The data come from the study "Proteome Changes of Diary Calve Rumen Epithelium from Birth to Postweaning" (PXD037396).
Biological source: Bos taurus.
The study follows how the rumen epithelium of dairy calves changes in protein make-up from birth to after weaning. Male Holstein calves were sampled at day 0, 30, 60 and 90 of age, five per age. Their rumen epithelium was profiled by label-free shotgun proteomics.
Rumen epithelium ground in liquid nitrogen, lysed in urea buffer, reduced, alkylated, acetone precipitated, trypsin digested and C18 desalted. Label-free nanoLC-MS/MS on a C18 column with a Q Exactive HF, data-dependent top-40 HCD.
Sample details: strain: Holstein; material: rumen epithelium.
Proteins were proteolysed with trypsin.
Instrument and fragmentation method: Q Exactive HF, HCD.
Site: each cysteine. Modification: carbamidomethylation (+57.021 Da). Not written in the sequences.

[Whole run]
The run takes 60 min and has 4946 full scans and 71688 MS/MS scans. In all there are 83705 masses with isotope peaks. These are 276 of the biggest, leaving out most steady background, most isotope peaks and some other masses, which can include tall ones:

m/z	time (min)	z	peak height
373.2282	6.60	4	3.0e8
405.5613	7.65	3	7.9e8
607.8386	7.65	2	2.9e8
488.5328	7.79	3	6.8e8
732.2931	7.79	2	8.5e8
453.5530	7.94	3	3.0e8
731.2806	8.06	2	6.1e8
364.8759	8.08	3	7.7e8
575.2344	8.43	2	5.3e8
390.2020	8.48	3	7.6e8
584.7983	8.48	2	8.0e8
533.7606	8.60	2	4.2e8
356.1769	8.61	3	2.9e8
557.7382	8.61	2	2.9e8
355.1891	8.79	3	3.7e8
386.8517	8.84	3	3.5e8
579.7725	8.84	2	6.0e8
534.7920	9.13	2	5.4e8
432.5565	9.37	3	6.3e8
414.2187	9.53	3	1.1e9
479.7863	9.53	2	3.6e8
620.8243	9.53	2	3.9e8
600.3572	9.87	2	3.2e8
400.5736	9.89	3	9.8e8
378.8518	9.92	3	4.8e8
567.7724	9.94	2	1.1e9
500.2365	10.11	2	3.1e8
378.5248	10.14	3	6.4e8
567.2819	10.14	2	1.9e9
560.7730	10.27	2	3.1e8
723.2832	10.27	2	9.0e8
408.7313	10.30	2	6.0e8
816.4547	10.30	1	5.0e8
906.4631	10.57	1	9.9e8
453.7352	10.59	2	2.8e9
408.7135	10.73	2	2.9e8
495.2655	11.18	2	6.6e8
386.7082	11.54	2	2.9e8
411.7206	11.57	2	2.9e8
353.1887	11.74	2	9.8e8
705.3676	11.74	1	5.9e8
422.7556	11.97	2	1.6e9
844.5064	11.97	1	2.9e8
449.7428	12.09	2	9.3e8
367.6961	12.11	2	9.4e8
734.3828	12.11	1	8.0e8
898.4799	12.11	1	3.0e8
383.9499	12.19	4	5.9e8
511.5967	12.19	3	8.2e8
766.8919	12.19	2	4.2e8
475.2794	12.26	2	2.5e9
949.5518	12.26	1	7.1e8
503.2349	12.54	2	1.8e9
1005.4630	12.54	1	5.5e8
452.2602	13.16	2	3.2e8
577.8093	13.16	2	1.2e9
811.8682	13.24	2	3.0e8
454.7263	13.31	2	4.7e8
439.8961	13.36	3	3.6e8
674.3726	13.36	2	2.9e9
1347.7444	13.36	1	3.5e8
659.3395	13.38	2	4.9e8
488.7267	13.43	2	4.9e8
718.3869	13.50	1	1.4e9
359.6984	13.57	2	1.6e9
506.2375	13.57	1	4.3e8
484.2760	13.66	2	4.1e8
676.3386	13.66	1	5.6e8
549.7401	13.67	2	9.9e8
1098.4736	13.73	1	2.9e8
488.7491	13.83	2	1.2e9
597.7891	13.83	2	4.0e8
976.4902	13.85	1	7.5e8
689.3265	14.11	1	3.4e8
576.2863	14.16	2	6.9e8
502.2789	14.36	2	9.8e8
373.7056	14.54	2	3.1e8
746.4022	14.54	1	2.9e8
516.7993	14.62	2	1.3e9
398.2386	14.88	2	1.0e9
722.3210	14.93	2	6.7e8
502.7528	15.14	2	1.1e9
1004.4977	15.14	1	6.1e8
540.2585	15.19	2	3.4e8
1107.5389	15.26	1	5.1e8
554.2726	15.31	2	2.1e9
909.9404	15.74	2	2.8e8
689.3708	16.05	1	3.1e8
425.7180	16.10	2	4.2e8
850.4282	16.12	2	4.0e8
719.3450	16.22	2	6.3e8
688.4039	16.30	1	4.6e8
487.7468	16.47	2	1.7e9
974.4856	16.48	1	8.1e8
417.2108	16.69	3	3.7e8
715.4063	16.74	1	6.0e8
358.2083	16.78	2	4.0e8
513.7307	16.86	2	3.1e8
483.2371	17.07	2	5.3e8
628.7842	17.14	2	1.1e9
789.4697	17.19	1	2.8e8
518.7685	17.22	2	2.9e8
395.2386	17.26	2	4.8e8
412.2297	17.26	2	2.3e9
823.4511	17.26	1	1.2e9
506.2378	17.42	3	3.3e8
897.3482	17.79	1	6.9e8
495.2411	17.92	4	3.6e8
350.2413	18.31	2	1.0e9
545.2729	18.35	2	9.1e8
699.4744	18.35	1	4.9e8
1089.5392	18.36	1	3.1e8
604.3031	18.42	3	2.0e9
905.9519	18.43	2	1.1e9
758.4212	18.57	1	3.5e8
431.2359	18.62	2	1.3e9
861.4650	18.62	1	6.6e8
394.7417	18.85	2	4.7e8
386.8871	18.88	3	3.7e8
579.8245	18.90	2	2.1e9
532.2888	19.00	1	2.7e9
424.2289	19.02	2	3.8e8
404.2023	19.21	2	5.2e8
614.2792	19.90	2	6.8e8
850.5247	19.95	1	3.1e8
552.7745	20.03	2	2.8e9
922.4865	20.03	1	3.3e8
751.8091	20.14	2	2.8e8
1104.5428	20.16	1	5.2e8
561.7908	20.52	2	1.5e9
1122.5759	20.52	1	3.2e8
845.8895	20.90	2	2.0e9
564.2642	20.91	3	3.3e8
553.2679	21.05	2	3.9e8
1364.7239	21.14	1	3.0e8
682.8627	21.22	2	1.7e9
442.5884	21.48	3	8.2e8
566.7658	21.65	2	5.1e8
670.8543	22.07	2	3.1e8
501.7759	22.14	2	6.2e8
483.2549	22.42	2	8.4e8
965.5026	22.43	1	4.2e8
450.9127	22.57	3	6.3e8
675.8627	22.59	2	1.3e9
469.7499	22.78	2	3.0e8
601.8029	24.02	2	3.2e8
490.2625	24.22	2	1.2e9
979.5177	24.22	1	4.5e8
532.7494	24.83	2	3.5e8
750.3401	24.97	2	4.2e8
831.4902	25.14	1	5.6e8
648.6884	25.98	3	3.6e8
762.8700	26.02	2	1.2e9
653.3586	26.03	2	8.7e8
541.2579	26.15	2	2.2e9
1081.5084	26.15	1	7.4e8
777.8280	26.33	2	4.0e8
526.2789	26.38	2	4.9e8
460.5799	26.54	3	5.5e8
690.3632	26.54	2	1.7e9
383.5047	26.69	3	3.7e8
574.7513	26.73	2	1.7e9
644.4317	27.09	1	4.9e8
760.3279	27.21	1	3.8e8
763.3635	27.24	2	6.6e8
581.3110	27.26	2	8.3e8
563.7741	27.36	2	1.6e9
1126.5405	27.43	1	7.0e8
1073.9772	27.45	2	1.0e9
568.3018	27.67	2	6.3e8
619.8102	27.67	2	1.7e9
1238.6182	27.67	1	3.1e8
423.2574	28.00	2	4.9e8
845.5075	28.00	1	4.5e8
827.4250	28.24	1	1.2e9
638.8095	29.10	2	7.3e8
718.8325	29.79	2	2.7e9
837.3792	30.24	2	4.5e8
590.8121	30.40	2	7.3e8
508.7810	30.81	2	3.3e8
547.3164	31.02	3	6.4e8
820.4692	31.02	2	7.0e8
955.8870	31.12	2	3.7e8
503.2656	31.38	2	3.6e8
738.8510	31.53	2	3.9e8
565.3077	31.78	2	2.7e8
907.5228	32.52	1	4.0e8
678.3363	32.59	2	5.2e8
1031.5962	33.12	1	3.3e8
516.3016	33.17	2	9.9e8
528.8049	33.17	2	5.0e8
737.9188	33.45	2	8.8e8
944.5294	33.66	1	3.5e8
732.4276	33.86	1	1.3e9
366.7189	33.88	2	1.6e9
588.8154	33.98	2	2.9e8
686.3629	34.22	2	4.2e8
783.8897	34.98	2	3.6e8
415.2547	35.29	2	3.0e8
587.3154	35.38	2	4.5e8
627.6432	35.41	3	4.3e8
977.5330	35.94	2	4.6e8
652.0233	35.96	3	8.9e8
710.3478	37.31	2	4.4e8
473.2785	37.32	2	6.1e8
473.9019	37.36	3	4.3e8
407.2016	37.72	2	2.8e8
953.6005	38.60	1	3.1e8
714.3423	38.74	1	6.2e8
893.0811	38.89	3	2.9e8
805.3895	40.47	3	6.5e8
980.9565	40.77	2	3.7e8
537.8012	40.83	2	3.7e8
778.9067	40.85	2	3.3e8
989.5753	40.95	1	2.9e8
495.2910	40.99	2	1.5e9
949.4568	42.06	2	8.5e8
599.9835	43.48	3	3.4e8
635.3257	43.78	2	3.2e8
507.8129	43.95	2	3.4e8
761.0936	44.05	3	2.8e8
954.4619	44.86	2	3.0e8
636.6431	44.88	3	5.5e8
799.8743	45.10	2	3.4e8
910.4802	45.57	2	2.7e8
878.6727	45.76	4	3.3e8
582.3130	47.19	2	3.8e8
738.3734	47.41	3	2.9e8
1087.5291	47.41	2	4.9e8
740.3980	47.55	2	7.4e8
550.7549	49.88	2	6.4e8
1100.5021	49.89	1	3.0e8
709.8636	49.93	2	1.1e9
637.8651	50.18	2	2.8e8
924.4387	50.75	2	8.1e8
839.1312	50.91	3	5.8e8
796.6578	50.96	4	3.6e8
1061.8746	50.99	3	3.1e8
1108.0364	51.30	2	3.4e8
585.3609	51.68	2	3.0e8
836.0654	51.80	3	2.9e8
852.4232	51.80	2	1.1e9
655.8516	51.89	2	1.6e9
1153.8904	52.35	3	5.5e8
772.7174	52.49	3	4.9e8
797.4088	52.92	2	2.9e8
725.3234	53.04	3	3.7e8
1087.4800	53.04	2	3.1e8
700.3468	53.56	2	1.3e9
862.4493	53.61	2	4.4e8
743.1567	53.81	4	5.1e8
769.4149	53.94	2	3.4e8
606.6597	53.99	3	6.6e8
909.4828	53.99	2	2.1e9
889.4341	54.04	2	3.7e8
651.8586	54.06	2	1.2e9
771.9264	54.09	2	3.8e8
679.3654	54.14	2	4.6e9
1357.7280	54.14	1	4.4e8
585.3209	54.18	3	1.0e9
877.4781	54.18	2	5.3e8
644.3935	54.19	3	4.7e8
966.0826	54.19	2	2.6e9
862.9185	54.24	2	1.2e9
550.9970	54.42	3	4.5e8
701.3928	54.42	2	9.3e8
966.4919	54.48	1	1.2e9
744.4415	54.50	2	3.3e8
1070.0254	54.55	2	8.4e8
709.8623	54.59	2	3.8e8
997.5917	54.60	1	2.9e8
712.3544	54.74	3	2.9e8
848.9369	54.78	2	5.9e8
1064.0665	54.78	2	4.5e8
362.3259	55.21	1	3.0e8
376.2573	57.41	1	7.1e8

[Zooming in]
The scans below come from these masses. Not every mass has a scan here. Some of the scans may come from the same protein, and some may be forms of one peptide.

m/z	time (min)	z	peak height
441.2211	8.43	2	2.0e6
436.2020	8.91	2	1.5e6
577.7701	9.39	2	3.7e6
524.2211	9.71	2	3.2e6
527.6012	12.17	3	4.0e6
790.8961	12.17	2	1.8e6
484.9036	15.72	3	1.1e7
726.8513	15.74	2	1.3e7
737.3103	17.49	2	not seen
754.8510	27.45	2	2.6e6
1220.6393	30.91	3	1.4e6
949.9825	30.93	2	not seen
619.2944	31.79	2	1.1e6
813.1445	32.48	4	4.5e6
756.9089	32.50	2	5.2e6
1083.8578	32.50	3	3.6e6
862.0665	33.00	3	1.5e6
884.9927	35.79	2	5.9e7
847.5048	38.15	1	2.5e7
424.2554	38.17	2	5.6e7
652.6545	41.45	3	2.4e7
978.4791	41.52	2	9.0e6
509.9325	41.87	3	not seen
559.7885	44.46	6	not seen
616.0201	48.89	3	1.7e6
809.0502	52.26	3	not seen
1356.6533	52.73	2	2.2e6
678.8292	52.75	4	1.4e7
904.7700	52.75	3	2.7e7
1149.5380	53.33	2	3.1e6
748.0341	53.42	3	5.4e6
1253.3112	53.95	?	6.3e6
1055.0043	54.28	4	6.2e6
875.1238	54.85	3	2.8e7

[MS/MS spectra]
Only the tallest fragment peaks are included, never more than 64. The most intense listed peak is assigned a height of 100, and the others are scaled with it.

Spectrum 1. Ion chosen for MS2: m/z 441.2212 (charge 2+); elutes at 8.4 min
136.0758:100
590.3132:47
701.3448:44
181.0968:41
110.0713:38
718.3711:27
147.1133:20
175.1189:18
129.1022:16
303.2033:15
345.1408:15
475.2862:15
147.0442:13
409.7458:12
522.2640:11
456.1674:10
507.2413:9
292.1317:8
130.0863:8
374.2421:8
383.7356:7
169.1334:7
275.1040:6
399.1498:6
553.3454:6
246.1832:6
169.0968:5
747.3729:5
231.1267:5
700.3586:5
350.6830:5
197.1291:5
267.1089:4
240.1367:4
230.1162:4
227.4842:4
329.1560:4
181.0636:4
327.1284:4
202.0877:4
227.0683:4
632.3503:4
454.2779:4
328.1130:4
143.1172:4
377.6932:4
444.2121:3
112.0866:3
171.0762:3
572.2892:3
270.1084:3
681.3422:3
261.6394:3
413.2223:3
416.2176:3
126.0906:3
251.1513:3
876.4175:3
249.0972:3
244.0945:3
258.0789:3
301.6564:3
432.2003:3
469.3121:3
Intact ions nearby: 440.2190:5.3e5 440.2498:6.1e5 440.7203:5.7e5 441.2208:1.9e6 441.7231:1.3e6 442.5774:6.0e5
Candidates: {"YQDTAGVK": "near certain"}
Peak labels: 136.08 (Y immonium), 590.31 (y6), 701.34 (y7-NH3), 718.37 (y7), 147.11 (y1), 129.10 (y1-H2O), 303.20 (y3), 345.14 (internal-QDT), 475.29 (y5), 292.13 (b2), 130.09 (y1-NH3), 374.24 (y4), 275.10 (b2-NH3), 246.18 (y2), 700.36 (y7-H2O), 350.68 (y7-H2O^2), 230.12 (internal-TAG), 327.13 (internal-QDT-H2O), 244.09 (internal-QD)

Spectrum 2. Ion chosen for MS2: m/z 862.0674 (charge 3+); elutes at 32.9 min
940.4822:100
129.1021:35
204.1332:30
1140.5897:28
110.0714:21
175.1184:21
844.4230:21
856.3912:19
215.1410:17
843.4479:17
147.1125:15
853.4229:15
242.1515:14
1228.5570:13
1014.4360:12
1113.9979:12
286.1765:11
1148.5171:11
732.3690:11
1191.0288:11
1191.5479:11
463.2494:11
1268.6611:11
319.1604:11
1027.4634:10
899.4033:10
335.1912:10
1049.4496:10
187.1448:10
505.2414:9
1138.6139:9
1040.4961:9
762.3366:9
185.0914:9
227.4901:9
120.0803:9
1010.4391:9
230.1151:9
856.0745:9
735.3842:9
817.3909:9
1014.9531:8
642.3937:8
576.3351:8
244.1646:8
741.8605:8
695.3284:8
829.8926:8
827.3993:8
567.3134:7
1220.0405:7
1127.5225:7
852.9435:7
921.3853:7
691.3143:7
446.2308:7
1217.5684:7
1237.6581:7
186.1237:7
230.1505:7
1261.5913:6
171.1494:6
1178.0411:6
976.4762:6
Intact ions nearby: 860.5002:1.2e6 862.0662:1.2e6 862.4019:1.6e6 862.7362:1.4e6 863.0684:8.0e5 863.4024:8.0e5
Candidates: unassigned

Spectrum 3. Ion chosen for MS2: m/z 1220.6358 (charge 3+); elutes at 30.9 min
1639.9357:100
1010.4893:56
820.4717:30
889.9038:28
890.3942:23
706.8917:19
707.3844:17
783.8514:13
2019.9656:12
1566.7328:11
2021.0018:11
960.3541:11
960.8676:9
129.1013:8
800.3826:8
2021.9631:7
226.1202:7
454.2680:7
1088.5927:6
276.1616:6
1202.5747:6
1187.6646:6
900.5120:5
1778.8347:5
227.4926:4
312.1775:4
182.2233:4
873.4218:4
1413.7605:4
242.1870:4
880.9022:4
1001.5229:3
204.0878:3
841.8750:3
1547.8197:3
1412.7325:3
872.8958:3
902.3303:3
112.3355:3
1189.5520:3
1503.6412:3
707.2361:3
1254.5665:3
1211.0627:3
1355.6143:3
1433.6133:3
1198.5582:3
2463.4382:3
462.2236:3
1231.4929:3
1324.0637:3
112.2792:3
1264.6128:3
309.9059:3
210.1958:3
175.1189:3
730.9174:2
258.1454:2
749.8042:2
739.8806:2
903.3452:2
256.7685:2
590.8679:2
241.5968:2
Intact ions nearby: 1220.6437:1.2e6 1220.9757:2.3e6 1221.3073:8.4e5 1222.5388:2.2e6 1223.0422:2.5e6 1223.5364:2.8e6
Candidates: none found

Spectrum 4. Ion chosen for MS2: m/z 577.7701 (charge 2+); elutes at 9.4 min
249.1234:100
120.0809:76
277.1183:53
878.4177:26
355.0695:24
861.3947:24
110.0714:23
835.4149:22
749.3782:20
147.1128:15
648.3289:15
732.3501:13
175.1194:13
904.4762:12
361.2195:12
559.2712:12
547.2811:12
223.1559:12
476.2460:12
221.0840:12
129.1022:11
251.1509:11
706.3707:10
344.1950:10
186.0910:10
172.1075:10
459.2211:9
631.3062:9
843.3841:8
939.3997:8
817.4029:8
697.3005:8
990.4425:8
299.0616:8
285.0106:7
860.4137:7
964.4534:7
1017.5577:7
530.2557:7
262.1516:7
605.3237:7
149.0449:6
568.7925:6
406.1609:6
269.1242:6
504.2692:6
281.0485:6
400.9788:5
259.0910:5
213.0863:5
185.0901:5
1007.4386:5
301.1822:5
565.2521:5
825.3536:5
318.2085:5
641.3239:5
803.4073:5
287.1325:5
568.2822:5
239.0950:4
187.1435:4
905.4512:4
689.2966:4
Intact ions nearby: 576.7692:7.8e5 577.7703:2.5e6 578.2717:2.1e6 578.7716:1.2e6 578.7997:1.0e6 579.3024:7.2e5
Candidates: {"FEETTADGR[Deamidated]K": "toss-up"}
Peak labels: 249.12 (a2), 120.08 (F immonium), 277.12 (b2), 878.42 (y8), 861.39 (y8-NH3), 749.38 (y7), 147.11 (y1), 648.33 (y6), 732.35 (y7-NH3), 361.22 (y3), 547.28 (y5), 476.25 (y4), 129.10 (y1-H2O), 344.20 (y3-NH3), 459.22 (y4-NH3), 631.31 (y6-NH3), 990.44 (y9-NH3), 860.41 (y8-H2O), 530.26 (y5-NH3), 406.16 (b3), 259.09 (internal-EE)

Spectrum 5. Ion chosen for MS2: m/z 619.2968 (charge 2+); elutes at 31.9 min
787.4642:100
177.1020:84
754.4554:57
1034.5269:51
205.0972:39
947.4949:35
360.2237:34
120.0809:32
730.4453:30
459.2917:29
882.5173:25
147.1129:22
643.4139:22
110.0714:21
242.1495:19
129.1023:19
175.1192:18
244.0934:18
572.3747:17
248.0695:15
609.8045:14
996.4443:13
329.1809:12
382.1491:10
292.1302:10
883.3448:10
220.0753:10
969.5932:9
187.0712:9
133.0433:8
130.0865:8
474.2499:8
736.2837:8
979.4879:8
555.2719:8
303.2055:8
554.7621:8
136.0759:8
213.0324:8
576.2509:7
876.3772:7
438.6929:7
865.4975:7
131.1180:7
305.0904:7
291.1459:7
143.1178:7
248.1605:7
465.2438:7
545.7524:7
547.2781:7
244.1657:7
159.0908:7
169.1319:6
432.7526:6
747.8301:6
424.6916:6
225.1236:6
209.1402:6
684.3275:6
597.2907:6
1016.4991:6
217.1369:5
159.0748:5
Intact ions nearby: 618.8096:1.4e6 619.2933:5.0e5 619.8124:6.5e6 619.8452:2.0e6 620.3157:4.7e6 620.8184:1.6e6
Candidates: {"LQLFCEQDGK": "very likely"}
Peak labels: 120.08 (F immonium), 147.11 (y1), 242.15 (b2), 129.10 (y1-H2O), 996.44 (y8), 883.34 (y7), 133.04 (C(cam) immonium), 130.09 (y1-NH3), 736.28 (y6), 576.25 (y5), 225.12 (b2-NH3)
Another precursor seems to contribute: GFSCGSAIVGGVK [z=2] - 205.10 (b2), 360.22 (y4), 459.29 (y5), 572.37 (y6), 643.41 (y7), 730.45 (y8), 787.46 (y9), 947.49 (y10), 1034.53 (y11)

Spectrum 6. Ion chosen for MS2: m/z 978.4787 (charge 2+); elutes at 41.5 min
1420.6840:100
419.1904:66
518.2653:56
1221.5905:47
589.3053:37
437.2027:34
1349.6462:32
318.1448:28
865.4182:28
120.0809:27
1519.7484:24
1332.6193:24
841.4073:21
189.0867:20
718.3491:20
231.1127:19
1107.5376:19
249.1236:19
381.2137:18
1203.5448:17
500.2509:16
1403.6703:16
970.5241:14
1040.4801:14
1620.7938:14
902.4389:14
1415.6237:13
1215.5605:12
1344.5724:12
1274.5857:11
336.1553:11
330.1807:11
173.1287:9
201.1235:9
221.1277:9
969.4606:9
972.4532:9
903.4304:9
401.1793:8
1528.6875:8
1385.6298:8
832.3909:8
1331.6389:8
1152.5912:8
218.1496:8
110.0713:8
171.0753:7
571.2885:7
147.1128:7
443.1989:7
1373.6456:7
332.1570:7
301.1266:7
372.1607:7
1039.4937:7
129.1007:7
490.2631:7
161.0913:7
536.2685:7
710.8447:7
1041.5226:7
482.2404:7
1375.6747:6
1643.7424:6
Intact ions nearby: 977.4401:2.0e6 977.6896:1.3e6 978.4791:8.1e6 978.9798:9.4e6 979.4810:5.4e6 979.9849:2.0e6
Candidates: {"STFTVAQNELFEAHYAK": "near certain"}
Peak labels: 1420.68 (y12), 419.19 (b4-H2O), 518.27 (y4), 1221.59 (y10), 589.31 (y5), 437.20 (b4), 1349.65 (y11), 318.14 (b3-H2O), 865.42 (y7), 120.08 (F immonium), 1519.75 (y13), 1332.62 (y11-NH3), 189.09 (b2), 718.35 (y6), 231.11 (internal-TF-H2O), 1107.54 (y9), 249.12 (internal-TF), 381.21 (y3), 1403.67 (y12-NH3), 1620.79 (y14), 336.16 (b3), 201.12 (y2-NH3), 221.13 (internal-TF-CO), 969.46 (precursor-H2O^2), 832.39 (b8-NH3), 1331.64 (y11-H2O), 218.15 (y2), 110.07 (H immonium), 171.08 (b2-H2O), 147.11 (y1), 301.13 (internal-HY), 129.10 (y1-H2O), 161.09 (a2), 536.27 (b5), 710.84 (y12^2)

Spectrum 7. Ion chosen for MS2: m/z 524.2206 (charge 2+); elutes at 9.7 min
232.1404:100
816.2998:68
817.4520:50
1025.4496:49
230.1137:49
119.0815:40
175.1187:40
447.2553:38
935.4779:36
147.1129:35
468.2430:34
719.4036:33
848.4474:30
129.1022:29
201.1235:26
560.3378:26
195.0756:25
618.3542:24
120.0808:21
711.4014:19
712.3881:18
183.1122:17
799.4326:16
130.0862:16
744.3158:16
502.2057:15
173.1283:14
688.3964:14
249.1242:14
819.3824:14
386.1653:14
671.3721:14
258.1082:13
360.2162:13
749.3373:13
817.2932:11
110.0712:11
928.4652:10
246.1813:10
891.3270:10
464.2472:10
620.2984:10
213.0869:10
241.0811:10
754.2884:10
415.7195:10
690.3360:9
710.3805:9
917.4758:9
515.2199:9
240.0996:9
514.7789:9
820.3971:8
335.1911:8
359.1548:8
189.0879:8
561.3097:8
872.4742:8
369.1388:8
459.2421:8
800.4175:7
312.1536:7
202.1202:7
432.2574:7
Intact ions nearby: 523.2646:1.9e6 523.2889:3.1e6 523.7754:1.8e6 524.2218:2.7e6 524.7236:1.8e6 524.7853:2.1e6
Candidates: {"FEETTADGR with a sodium ion in place of a proton (+21.982 Da) (unlocalised)": "very likely"}
Peak labels: 232.14 (y2), 816.30 (b7), 175.12 (y1), 120.08 (F immonium), 749.34 (y7), 620.30 (y6), 515.22 (precursor-H2O^2)

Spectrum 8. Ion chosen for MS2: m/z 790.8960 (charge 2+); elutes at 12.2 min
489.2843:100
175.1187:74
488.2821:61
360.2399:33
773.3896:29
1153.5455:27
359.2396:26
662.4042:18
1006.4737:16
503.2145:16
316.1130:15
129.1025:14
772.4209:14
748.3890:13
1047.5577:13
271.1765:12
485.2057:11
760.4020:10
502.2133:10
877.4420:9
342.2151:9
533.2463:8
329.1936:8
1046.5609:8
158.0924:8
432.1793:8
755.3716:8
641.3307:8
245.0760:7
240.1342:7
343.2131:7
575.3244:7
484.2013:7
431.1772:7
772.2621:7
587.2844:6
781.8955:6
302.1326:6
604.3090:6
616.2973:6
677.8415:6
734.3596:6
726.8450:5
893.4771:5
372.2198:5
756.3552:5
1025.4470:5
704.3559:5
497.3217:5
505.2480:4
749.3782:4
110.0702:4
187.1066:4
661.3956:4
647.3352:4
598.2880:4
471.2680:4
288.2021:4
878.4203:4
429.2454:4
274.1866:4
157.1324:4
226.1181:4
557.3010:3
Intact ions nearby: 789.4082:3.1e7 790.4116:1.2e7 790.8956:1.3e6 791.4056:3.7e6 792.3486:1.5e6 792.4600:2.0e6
Candidates: {"LGEKFEETTADGRK": "near certain"}
Peak labels: 360.24 (y3), 1153.55 (y10), 1006.47 (y9), 129.10 (y1-H2O), 748.39 (y7), 877.44 (y8), 641.33 (y11^2), 343.21 (y3-NH3), 575.32 (b5), 781.90 (precursor-H2O^2), 734.36 (y13^2), 704.36 (b6), 647.34 (y6), 557.30 (b5-H2O)

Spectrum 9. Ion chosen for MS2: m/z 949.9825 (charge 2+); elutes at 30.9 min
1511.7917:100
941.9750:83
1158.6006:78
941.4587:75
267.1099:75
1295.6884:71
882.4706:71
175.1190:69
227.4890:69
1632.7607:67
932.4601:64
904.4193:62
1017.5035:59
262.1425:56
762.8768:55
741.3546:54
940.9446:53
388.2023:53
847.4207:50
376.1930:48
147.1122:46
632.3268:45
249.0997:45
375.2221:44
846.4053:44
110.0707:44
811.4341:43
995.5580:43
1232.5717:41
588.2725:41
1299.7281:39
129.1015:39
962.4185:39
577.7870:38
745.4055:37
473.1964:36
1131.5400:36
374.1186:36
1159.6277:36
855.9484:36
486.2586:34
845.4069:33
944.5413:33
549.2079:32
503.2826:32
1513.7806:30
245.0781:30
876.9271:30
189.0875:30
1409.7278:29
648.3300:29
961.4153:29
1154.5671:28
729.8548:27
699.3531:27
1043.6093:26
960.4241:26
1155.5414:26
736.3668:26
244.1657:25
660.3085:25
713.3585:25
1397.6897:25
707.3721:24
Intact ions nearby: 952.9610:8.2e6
Candidates: {"TSSNTLHYIHIEQLDK": "near certain"}
Peak labels: 1158.60 (y9), 941.46 (precursor-NH3^2), 1295.69 (y10), 882.47 (y7), 904.42 (b8), 1017.50 (b9), 262.14 (y2), 762.88 (b13^2), 741.35 (b7), 847.42 (y14-NH3^2), 147.11 (y1), 632.33 (y5), 375.22 (y3), 110.07 (H immonium), 995.56 (y8), 129.10 (y1-H2O), 577.79 (b10^2), 745.41 (y6), 473.20 (b5-H2O), 855.95 (y14^2), 486.26 (y4-NH3), 503.28 (y4), 876.93 (b15^2), 189.09 (b2), 648.33 (y10^2), 1154.57 (b10), 713.36 (a7)

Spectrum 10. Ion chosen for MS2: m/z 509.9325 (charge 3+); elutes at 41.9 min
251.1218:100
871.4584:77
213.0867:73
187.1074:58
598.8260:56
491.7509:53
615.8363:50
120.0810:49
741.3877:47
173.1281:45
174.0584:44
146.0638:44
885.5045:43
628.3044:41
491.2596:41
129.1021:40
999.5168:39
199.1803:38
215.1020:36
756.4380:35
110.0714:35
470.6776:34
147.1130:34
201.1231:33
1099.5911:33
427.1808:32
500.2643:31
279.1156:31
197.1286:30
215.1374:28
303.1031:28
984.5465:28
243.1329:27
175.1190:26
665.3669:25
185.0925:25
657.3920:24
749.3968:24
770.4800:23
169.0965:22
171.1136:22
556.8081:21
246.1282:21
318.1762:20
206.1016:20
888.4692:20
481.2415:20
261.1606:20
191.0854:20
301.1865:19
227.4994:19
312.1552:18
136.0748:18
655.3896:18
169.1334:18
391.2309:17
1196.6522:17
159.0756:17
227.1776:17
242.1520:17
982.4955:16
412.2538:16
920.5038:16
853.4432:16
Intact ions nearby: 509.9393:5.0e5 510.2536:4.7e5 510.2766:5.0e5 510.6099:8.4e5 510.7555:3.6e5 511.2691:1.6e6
Candidates: {"[Acetyl]-MELIQDTSRPPAK": "near certain"}
Peak labels: 871.46 (y8), 491.75 (y9-NH3^2), 174.06 (b1), 146.06 (a1), 491.26 (y9-H2O^2), 129.10 (y1-H2O), 999.52 (y9), 756.44 (y7), 147.11 (y1), 201.12 (y2-NH3), 500.26 (y9^2), 303.10 (b2), 556.81 (y10^2), 655.39 (y6), 982.50 (y9-NH3), 412.25 (y4), 853.44 (y8-H2O)

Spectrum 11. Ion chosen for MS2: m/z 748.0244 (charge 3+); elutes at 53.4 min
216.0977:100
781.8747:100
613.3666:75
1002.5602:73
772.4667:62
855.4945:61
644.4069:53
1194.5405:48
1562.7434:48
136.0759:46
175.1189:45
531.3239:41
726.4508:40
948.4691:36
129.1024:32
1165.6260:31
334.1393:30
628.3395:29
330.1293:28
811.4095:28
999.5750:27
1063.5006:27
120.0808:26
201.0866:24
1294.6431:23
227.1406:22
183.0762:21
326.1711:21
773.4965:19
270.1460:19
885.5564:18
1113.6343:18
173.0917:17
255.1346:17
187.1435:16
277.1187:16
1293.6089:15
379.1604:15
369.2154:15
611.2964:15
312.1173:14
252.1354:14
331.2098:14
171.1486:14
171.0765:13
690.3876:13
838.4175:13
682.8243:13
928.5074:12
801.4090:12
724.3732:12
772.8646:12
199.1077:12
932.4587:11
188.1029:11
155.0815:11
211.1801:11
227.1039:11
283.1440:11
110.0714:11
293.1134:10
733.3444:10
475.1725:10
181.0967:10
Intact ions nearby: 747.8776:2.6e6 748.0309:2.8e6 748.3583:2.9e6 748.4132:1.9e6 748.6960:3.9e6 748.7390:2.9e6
Candidates: {"TNYSTIPTAVMDHSISAFMR": "near certain"}
Peak labels: 216.10 (b2), 781.87 (y14^2), 1194.54 (y10), 1562.74 (y14), 136.08 (Y immonium), 175.12 (y1), 948.47 (y8), 811.41 (y7), 1063.50 (y9), 120.08 (F immonium), 270.15 (internal-PTA), 1293.61 (y11), 379.16 (b3), 369.22 (internal-PTAV), 611.30 (y5), 252.14 (internal-PTA-H2O), 838.42 (y15^2), 682.82 (y12^2), 724.37 (y6), 772.86 (y14-H2O^2), 932.46 (y17^2), 188.10 (a2), 110.07 (H immonium), 733.34 (y13^2)

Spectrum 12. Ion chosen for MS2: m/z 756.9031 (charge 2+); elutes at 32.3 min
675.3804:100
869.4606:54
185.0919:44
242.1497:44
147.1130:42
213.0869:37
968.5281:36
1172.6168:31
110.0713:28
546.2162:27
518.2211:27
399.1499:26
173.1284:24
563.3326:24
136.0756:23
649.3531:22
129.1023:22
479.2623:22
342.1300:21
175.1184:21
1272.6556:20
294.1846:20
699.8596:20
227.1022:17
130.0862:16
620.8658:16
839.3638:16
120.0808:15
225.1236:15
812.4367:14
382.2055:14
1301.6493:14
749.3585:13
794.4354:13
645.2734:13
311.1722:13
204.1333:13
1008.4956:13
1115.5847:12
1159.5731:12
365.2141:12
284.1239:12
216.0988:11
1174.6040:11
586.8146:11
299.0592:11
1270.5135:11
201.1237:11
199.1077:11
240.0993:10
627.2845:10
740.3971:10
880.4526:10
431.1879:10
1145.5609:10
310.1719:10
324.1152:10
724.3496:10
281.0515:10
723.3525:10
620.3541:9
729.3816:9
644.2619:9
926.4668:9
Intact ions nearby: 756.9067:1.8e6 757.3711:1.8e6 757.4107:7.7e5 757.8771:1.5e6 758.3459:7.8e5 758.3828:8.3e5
Candidates: {"IQIENEIQNVQGK": "very likely"}
Peak labels: 242.15 (b2), 147.11 (y1), 129.10 (y1-H2O), 130.09 (y1-NH3), 225.12 (b2-NH3), 204.13 (y2)

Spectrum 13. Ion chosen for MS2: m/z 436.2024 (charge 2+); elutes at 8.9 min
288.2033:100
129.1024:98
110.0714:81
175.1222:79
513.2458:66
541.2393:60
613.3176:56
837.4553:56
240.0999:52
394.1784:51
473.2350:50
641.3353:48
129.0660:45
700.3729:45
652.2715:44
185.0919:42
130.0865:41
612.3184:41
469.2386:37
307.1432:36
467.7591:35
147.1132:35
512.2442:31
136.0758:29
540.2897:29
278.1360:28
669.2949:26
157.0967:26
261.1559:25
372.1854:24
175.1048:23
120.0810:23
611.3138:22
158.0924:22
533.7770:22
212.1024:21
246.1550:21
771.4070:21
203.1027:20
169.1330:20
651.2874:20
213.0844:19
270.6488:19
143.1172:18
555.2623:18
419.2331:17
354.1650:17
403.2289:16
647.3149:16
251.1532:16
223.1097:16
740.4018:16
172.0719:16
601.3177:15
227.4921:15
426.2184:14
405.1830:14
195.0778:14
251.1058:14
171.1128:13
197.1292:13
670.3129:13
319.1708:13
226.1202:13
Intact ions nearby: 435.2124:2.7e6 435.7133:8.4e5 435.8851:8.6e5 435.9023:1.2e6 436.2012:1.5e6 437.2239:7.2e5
Candidates: {"TTQFSCK": "near certain"}
Peak labels: 129.10 (y1-H2O), 541.24 (y4), 394.18 (y3), 652.27 (y5-NH3), 185.09 (b2-H2O), 130.09 (y1-NH3), 307.14 (y2), 147.11 (y1), 669.29 (y5), 175.10 (a2), 120.08 (F immonium), 203.10 (b2), 651.29 (y5-H2O)
Another precursor seems to contribute: KQDPPVTHDLR [z=3] - 288.20 (y2), 372.19 (b3), 403.23 (y3), 469.24 (b4), 540.29 (y4), 641.34 (y5), 740.40 (y6), 837.46 (y7)

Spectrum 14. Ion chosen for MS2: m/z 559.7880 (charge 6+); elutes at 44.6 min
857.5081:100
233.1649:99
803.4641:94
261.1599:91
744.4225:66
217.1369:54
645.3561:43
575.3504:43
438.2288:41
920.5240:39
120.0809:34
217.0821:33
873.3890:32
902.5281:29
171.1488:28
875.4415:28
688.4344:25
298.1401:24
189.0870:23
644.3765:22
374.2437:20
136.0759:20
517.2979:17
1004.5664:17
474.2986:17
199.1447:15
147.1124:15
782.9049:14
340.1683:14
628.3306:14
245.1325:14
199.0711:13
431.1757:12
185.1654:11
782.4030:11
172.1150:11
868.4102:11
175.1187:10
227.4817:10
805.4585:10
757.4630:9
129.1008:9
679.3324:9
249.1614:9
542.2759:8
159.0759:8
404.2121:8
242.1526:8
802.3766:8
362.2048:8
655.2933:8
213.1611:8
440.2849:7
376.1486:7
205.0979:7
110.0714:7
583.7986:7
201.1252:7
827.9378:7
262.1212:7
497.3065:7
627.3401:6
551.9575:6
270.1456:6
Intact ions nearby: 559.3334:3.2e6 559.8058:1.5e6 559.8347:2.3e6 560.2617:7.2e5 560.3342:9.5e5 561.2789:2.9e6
Candidates: none found
A peptide near this m/z would explain some peaks: LFLVQLQEK [z=2] - 147.11 (y1), 261.16 (b2), 374.24 (b3), 404.21 (y3), 517.30 (y4), 645.36 (y5), 744.42 (y6), 857.51 (y7)

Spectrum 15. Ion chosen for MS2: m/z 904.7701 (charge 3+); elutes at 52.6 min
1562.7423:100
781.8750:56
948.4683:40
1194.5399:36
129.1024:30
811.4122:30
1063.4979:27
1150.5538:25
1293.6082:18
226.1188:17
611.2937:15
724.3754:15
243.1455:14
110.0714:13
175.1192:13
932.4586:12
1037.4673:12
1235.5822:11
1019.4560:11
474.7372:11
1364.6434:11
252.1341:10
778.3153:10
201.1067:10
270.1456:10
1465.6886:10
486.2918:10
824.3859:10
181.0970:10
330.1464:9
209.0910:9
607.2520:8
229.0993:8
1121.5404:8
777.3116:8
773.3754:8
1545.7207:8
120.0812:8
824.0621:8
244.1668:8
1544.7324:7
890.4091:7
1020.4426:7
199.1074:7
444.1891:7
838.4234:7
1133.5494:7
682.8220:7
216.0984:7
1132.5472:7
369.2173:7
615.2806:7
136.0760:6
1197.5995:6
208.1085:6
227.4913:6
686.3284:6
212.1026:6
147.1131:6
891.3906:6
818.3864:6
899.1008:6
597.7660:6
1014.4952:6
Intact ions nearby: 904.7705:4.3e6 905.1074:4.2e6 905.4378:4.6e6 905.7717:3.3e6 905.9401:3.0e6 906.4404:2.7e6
Relative to scan 11, the neutral mass is about 470.24 Da heavier. Shared peaks include that scan's y9, y10, y11, y12^2, y14, y14^2, y15^2 and y17^2. Shifted by that mass: that scan's b2 to 686.33 (b6 here).
Candidates: {"KNPMTNYSTIPTAVMDHSISAFMR": "near certain"}
Peak labels: 1562.74 (y14), 781.88 (y14^2), 948.47 (y8), 1194.54 (y10), 811.41 (y7), 1063.50 (y9), 1150.55 (b10), 1293.61 (y11), 226.12 (b2-NH3), 611.29 (y5), 724.38 (y6), 243.15 (b2), 110.07 (H immonium), 175.12 (y1), 932.46 (y17^2), 1037.47 (b9), 1235.58 (y22^2), 1019.46 (b9-H2O), 474.74 (y8^2), 1364.64 (y12), 252.13 (internal-PTA-H2O), 201.11 (internal-PM-CO), 270.15 (internal-PTA), 1465.69 (y13), 181.10 (internal-PT-H2O), 330.15 (internal-PMT), 607.25 (internal-PMTNY), 229.10 (internal-PM), 1121.54 (y20^2), 1545.72 (y14-NH3), 120.08 (F immonium), 1544.73 (y14-H2O), 1020.44 (b9-NH3), 199.11 (internal-PT), 444.19 (internal-NPMT), 838.42 (y15^2), 1133.55 (b10-H2O 13C), 682.82 (y12^2), 216.10 (internal-TN), 1132.55 (b10-H2O), 615.28 (internal-PTAVMD), 136.08 (Y immonium), 686.33 (b6), 212.10 (internal-NP), 899.10 (precursor-NH3^3), 597.77 (y10^2)

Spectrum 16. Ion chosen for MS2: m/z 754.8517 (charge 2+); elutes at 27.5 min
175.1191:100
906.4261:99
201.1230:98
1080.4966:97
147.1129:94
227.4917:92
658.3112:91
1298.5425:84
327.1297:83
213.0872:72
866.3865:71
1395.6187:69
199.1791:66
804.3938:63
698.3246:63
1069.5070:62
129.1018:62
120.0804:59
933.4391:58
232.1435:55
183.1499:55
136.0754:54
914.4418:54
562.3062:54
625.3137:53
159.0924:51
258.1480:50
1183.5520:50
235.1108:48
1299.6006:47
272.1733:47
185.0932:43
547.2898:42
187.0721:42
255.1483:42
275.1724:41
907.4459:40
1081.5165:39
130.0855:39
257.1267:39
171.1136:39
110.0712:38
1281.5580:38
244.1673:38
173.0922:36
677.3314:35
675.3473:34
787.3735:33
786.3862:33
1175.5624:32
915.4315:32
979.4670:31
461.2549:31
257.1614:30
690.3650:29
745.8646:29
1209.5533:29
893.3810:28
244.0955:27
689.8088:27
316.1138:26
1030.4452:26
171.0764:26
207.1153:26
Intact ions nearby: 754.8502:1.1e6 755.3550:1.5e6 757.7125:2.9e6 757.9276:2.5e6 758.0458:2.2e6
Candidates: {"LPDNYTQDTWQK": "near certain"}
Peak labels: 906.43 (y7), 147.11 (y1), 1298.54 (y10), 1395.62 (y11), 698.32 (y11^2), 1069.51 (y8), 129.10 (y1-H2O), 183.15 (a2), 136.08 (Y immonium), 562.31 (y4), 159.09 (W immonium), 258.15 (y2-NH3), 1183.55 (y9), 275.17 (y2), 130.09 (y1-NH3), 1281.56 (y10-NH3), 677.33 (y5), 787.37 (y6-H2O), 461.25 (y3), 257.16 (y2-H2O), 745.86 (precursor-H2O^2), 689.81 (y11-NH3^2), 1030.45 (b9-H2O)

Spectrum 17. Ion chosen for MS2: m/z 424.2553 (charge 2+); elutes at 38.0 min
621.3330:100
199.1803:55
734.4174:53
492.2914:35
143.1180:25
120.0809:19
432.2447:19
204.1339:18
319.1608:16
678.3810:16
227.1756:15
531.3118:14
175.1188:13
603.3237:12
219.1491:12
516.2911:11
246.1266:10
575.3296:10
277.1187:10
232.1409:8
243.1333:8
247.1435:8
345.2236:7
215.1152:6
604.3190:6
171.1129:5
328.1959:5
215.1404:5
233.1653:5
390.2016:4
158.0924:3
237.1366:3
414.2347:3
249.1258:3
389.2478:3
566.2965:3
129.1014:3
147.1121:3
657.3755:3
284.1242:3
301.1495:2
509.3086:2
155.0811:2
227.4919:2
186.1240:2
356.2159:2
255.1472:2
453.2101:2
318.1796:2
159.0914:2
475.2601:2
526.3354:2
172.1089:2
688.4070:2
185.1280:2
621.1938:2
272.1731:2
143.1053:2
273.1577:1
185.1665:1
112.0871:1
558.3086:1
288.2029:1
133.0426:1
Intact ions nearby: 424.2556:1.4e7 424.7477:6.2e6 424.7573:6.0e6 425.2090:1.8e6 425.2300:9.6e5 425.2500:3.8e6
Candidates: {"ILEFIGR": "near certain"}
Peak labels: 621.33 (y5), 199.18 (a2), 734.42 (y6), 492.29 (y4), 143.12 (internal-IG-CO), 120.08 (F immonium), 227.18 (b2), 175.12 (y1), 603.32 (y5-H2O), 277.12 (internal-EF), 232.14 (y2), 243.13 (internal-LE), 345.22 (y3), 215.12 (y2-NH3), 171.11 (internal-IG), 328.20 (y3-NH3), 215.14 (internal-LE-CO), 390.20 (internal-LEF), 158.09 (y1-NH3), 356.22 (b3), 318.18 (internal-FIG), 475.26 (y4-NH3), 112.09 (R-NH3 immonium)

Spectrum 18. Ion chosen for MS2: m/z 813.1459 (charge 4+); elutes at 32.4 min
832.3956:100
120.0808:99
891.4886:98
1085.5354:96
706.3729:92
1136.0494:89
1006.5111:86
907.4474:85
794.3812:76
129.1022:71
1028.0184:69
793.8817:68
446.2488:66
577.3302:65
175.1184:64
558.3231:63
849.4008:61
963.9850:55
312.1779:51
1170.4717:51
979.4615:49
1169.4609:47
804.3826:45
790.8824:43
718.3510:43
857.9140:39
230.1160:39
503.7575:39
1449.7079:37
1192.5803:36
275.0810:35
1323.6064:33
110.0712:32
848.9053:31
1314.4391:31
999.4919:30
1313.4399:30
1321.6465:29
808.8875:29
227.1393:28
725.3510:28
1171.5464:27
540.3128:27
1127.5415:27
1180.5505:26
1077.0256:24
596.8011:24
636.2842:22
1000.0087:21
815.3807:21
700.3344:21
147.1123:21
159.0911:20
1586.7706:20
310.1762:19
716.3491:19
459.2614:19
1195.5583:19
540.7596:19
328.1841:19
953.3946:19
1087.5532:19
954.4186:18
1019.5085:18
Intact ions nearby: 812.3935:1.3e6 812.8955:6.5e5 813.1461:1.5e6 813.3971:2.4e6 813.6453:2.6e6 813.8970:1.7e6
Candidates: {"KTQTVCNFTDGALVQHQEWDGKESTITR": "near certain"}
Peak labels: 832.40 (b7), 120.08 (F immonium), 891.49 (y8), 1085.54 (y19^2), 706.37 (y6), 1136.05 (y20^2), 1006.51 (y9), 907.45 (y15^2), 794.38 (y13^2 13C), 1028.02 (y18^2), 793.88 (y13^2), 446.25 (y8^2), 577.33 (y5), 175.12 (y1), 558.32 (b5), 849.40 (y14-NH3^2), 963.99 (y16^2), 979.46 (b8), 718.35 (b6), 857.91 (y14^2), 503.76 (y9^2), 1449.71 (y12), 1192.58 (y10), 275.08 (internal-CN), 1323.61 (b12), 110.07 (H immonium), 848.91 (y14-H2O^2), 999.49 (y17^2), 1321.65 (y11), 808.89 (precursor-NH3^4), 725.35 (y12^2), 1171.55 (b20-NH3^2), 540.31 (b5-H2O), 1127.54 (y20-NH3^2), 1077.03 (y19-NH3^2), 596.80 (y10^2), 815.38 (b7-NH3), 700.33 (b6-H2O), 159.09 (W immonium), 1586.77 (y13), 716.35 (y12-H2O^2), 459.26 (b4), 1195.56 (b10), 540.76 (b9^2), 1019.51 (y18-NH3^2)

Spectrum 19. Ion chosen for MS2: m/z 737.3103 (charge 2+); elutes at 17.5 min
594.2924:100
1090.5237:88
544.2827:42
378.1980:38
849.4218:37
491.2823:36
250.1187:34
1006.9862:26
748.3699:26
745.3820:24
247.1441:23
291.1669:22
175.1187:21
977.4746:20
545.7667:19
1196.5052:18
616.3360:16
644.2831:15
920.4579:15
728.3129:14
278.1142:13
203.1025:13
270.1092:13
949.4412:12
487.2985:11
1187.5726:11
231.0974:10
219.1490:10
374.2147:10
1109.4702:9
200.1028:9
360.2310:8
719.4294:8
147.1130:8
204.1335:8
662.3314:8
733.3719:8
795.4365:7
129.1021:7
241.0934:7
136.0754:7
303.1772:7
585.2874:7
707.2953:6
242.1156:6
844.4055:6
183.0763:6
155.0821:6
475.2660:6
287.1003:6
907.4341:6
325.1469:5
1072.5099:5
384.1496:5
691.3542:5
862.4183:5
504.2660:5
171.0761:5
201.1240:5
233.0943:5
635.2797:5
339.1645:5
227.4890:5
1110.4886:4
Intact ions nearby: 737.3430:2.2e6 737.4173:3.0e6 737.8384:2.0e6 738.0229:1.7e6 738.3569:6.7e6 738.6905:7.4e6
Candidates: {"NYSCSEASADLEK": "near certain"}
Peak labels: 250.12 (a2), 1196.51 (y11), 728.31 (precursor-H2O^2), 278.11 (b2), 949.44 (y9), 1109.47 (y10), 147.11 (y1), 662.33 (y6), 733.37 (y7), 129.10 (y1-H2O), 136.08 (Y immonium), 844.41 (y8-H2O), 862.42 (y8), 504.27 (y4)

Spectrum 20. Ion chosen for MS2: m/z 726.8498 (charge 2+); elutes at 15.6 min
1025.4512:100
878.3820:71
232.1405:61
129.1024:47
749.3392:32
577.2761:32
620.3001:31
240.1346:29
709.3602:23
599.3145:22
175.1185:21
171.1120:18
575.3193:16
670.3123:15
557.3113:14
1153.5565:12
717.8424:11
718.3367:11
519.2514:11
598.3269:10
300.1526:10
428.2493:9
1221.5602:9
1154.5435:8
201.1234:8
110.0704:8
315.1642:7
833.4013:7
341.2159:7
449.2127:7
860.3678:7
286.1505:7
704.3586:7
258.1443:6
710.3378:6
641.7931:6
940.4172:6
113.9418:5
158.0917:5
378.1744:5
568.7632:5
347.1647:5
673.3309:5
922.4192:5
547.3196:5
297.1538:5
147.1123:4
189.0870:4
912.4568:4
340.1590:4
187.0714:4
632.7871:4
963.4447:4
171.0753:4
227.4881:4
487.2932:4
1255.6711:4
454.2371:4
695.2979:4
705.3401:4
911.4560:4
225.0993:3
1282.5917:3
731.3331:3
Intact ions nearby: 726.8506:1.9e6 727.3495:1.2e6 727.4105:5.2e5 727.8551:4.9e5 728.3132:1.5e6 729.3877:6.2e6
Against scan 8, this peptide measures about 128.09 Da lighter. The peaks in common include scan 8's b5 and b6. Moved by the same mass: that scan's y3 to 232.14 (y2 here), y6 to 519.25 (y5 here), y7 to 620.30 (y6 here), y8 to 749.34 (y7 here), y9 to 878.38 (y8 here).
Candidates: {"LGEKFEETTADGR": "near certain"}
Peak labels: 1025.45 (y9), 878.38 (y8), 232.14 (y2), 749.34 (y7), 577.28 (y10^2), 620.30 (y6), 240.13 (internal-EK-H2O), 175.12 (y1), 171.11 (b2), 575.32 (b5), 670.31 (y12^2), 557.31 (b5-H2O), 1153.56 (y10), 717.84 (precursor-H2O^2), 718.34 (precursor-NH3^2), 519.25 (y5), 300.15 (b3), 428.25 (b4), 1221.56 (b11), 315.16 (internal-GEK), 833.40 (b7), 860.37 (y8-H2O), 704.36 (b6), 258.14 (internal-EK), 641.79 (y11^2), 158.09 (y1-NH3), 568.76 (y10-NH3^2), 347.16 (y3), 547.32 (a5), 297.15 (internal-GEK-H2O), 187.07 (internal-GE), 632.79 (y11-H2O^2), 1282.59 (y11), 731.33 (y7-H2O)

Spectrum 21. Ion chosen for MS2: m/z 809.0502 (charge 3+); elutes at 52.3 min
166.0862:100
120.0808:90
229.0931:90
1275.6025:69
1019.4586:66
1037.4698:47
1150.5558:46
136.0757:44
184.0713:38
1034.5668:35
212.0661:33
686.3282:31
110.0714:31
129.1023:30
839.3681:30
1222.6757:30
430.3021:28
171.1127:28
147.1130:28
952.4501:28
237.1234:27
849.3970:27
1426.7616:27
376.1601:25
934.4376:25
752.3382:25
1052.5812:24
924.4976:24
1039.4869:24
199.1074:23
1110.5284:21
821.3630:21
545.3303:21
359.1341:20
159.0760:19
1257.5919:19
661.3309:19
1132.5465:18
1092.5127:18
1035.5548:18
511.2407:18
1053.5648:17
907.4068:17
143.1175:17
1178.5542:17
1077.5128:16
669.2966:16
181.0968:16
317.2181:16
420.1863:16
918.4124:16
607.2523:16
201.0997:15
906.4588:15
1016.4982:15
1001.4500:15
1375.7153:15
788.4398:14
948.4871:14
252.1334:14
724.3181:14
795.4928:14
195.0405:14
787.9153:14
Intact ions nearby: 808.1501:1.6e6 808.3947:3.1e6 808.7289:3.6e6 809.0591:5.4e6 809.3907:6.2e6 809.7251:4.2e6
Against scan 15, the neutral mass is about 287.16 Da lighter. Shared peaks include scan 15's b6, b9 and b10. Moved by the same mass: that scan's y13 to 1178.55 (y11 here), y14 to 1275.60 (y12 here).
Candidates: {"KNPMTNYSTIPTAVMDHSISAF": "very likely"}
Peak labels: 166.09 (y1), 120.08 (F immonium), 1275.60 (y12), 1019.46 (b9-H2O), 1037.47 (b9), 1150.56 (b10), 136.08 (Y immonium), 686.33 (b6), 110.07 (H immonium), 171.11 (internal-AV), 237.12 (y2), 849.40 (b7), 199.11 (internal-PT), 159.08 (internal-SA), 1257.59 (y12-H2O), 661.33 (y6), 1132.55 (b10-H2O), 143.12 (internal-AV-CO), 1178.55 (y11), 1077.51 (y10), 669.30 (b6-NH3), 181.10 (internal-PT-H2O), 918.41 (b8-H2O), 607.25 (internal-PMTNY)

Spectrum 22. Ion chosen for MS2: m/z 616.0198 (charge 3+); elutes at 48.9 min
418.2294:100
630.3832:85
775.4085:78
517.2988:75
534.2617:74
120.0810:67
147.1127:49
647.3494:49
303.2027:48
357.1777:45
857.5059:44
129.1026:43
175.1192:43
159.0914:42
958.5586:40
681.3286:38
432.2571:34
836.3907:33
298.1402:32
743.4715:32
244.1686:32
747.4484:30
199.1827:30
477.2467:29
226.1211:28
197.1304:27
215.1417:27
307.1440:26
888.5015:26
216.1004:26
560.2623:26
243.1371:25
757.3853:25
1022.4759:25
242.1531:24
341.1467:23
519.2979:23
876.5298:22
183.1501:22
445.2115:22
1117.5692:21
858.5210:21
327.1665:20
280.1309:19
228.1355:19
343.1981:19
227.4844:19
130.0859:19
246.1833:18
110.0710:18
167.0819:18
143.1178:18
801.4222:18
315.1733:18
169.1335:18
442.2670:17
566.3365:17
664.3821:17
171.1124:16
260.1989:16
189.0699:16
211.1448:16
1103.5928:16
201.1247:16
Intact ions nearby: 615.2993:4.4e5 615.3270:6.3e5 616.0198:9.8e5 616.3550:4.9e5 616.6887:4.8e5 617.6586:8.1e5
Candidates: {"KGFVSQQLTNLLVN[Deamidated]GVK": "near certain"}
Peak labels: 418.23 (y4), 630.38 (y6), 775.41 (b7), 517.30 (y5), 120.08 (F immonium), 147.11 (y1), 647.35 (b6), 303.20 (y3), 857.51 (y8), 129.10 (y1-H2O), 958.56 (y9), 432.26 (b4), 743.47 (y7), 888.50 (b8), 757.39 (b7-H2O), 519.30 (b5), 228.14 (internal-NL), 343.20 (internal-QLT), 130.09 (y1-NH3), 246.18 (y2), 315.17 (b6-H2O^2), 442.27 (internal-LTNL), 664.38 (y12^2), 1103.59 (b10)

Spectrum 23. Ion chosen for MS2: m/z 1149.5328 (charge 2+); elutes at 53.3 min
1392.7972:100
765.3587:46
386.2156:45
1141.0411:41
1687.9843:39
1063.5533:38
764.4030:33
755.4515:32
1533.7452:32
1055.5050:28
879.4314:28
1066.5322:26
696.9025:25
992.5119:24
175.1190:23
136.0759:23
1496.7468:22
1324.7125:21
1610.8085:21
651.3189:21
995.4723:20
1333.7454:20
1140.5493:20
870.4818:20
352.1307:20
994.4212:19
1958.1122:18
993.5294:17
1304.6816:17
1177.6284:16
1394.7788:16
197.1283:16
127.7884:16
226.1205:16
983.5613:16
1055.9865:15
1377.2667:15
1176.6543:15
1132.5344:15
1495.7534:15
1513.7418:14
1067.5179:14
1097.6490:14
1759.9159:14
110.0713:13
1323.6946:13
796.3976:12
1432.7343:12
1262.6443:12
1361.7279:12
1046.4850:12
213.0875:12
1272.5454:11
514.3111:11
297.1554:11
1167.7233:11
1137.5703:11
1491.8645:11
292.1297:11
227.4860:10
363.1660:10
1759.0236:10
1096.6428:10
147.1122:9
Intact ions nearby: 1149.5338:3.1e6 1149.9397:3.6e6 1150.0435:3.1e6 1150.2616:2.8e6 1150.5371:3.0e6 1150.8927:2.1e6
Candidates: {"STPDGTEN[Deamidated]GDFLALDLGGTNFR": "likely", "STPDGTENGDFLALDLGGTNFR with an M+1 precursor": "long shot"}
Peak labels, assuming the first: 1063.55 (y10), 764.40 (y7), 1055.51 (y20^2), 879.43 (y8), 992.51 (y9), 175.12 (y1), 1496.75 (y14 13C), 651.32 (y6), 1176.65 (y11), 1495.75 (y14), 1323.69 (y12), 1046.49 (y20-H2O^2), 363.17 (internal-TNF)

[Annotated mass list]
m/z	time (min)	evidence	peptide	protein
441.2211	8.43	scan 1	YQDTAGVK	ACLY
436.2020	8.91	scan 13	TTQFSCK	FABP5
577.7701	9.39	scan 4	FEETTADGR[Deamidated]K (uncertain)	FABP5, if the peptide is right
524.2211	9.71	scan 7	FEETTADGR + a sodium ion in place of a proton (+21.982 Da) (site open)	FABP5
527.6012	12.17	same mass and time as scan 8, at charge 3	LGEKFEETTADGRK	FABP5
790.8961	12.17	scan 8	LGEKFEETTADGRK	FABP5
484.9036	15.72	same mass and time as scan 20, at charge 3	LGEKFEETTADGR	FABP5
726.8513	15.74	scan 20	LGEKFEETTADGR	FABP5
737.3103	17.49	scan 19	NYSCSEASADLEK	RARS1
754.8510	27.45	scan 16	LPDNYTQDTWQK	CUL4A
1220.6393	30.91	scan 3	unlabelled	-
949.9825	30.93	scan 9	TSSNTLHYIHIEQLDK	HUWE1
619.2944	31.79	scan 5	LQLFCEQDGK	TRIM5
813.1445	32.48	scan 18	KTQTVCNFTDGALVQHQEWDGKESTITR	FABP5
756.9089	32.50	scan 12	IQIENEIQNVQGK	TRIM5
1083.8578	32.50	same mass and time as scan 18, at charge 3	KTQTVCNFTDGALVQHQEWDGKESTITR	FABP5
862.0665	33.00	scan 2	unlabelled	-
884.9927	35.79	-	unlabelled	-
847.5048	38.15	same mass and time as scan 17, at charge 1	ILEFIGR	SULT1A1 (or a close relative)
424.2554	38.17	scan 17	ILEFIGR	SULT1A1 (or a close relative)
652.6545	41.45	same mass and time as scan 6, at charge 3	STFTVAQNELFEAHYAK	SULT1A1
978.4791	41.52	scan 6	STFTVAQNELFEAHYAK	SULT1A1
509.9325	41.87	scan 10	[Acetyl]-MELIQDTSRPPAK	SULT1A1
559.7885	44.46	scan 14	unlabelled	-
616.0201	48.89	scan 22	KGFVSQQLTNLLVN[Deamidated]GVK	RARS1
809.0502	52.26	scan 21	KNPMTNYSTIPTAVMDHSISAF	SULT1A1
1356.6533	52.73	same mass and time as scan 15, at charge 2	KNPMTNYSTIPTAVMDHSISAFMR	SULT1A1
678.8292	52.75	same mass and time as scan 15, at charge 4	KNPMTNYSTIPTAVMDHSISAFMR	SULT1A1
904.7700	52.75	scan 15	KNPMTNYSTIPTAVMDHSISAFMR	SULT1A1
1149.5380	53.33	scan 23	STPDGTEN[Deamidated]GDFLALDLGGTNFR (uncertain)	HK1
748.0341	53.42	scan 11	TNYSTIPTAVMDHSISAFMR	SULT1A1
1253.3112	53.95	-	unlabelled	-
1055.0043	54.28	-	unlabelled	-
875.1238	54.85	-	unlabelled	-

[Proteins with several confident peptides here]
- Scans 5 and 12: 2 peptides of TRIM (TRIM5, Q27U16). These scans cover residues 104-113 and 174-186 of its 511 residues.
- Scans 6, 10, 11, 15, 17 and 21: 6 peptides of Sulfotransferase 1A1 (SULT1A1, P50227). These scans cover residues 1-13, 207-213, 234-257 and 266-282 of its 295 residues. 1 of the peptides could also come from a close relative.
- Scans 7, 8, 13, 18 and 20: 5 peptides of Fatty acid-binding protein 5 (FABP5, P55052). These scans cover residues 62-109 of its 135 residues. Scan 4 may belong here too.
- Scans 19 and 22: 2 peptides of Arginine--tRNA ligase, cytoplasmic (RARS1, A7YW98). These scans cover residues 31-43 and 168-184 of its 660 residues.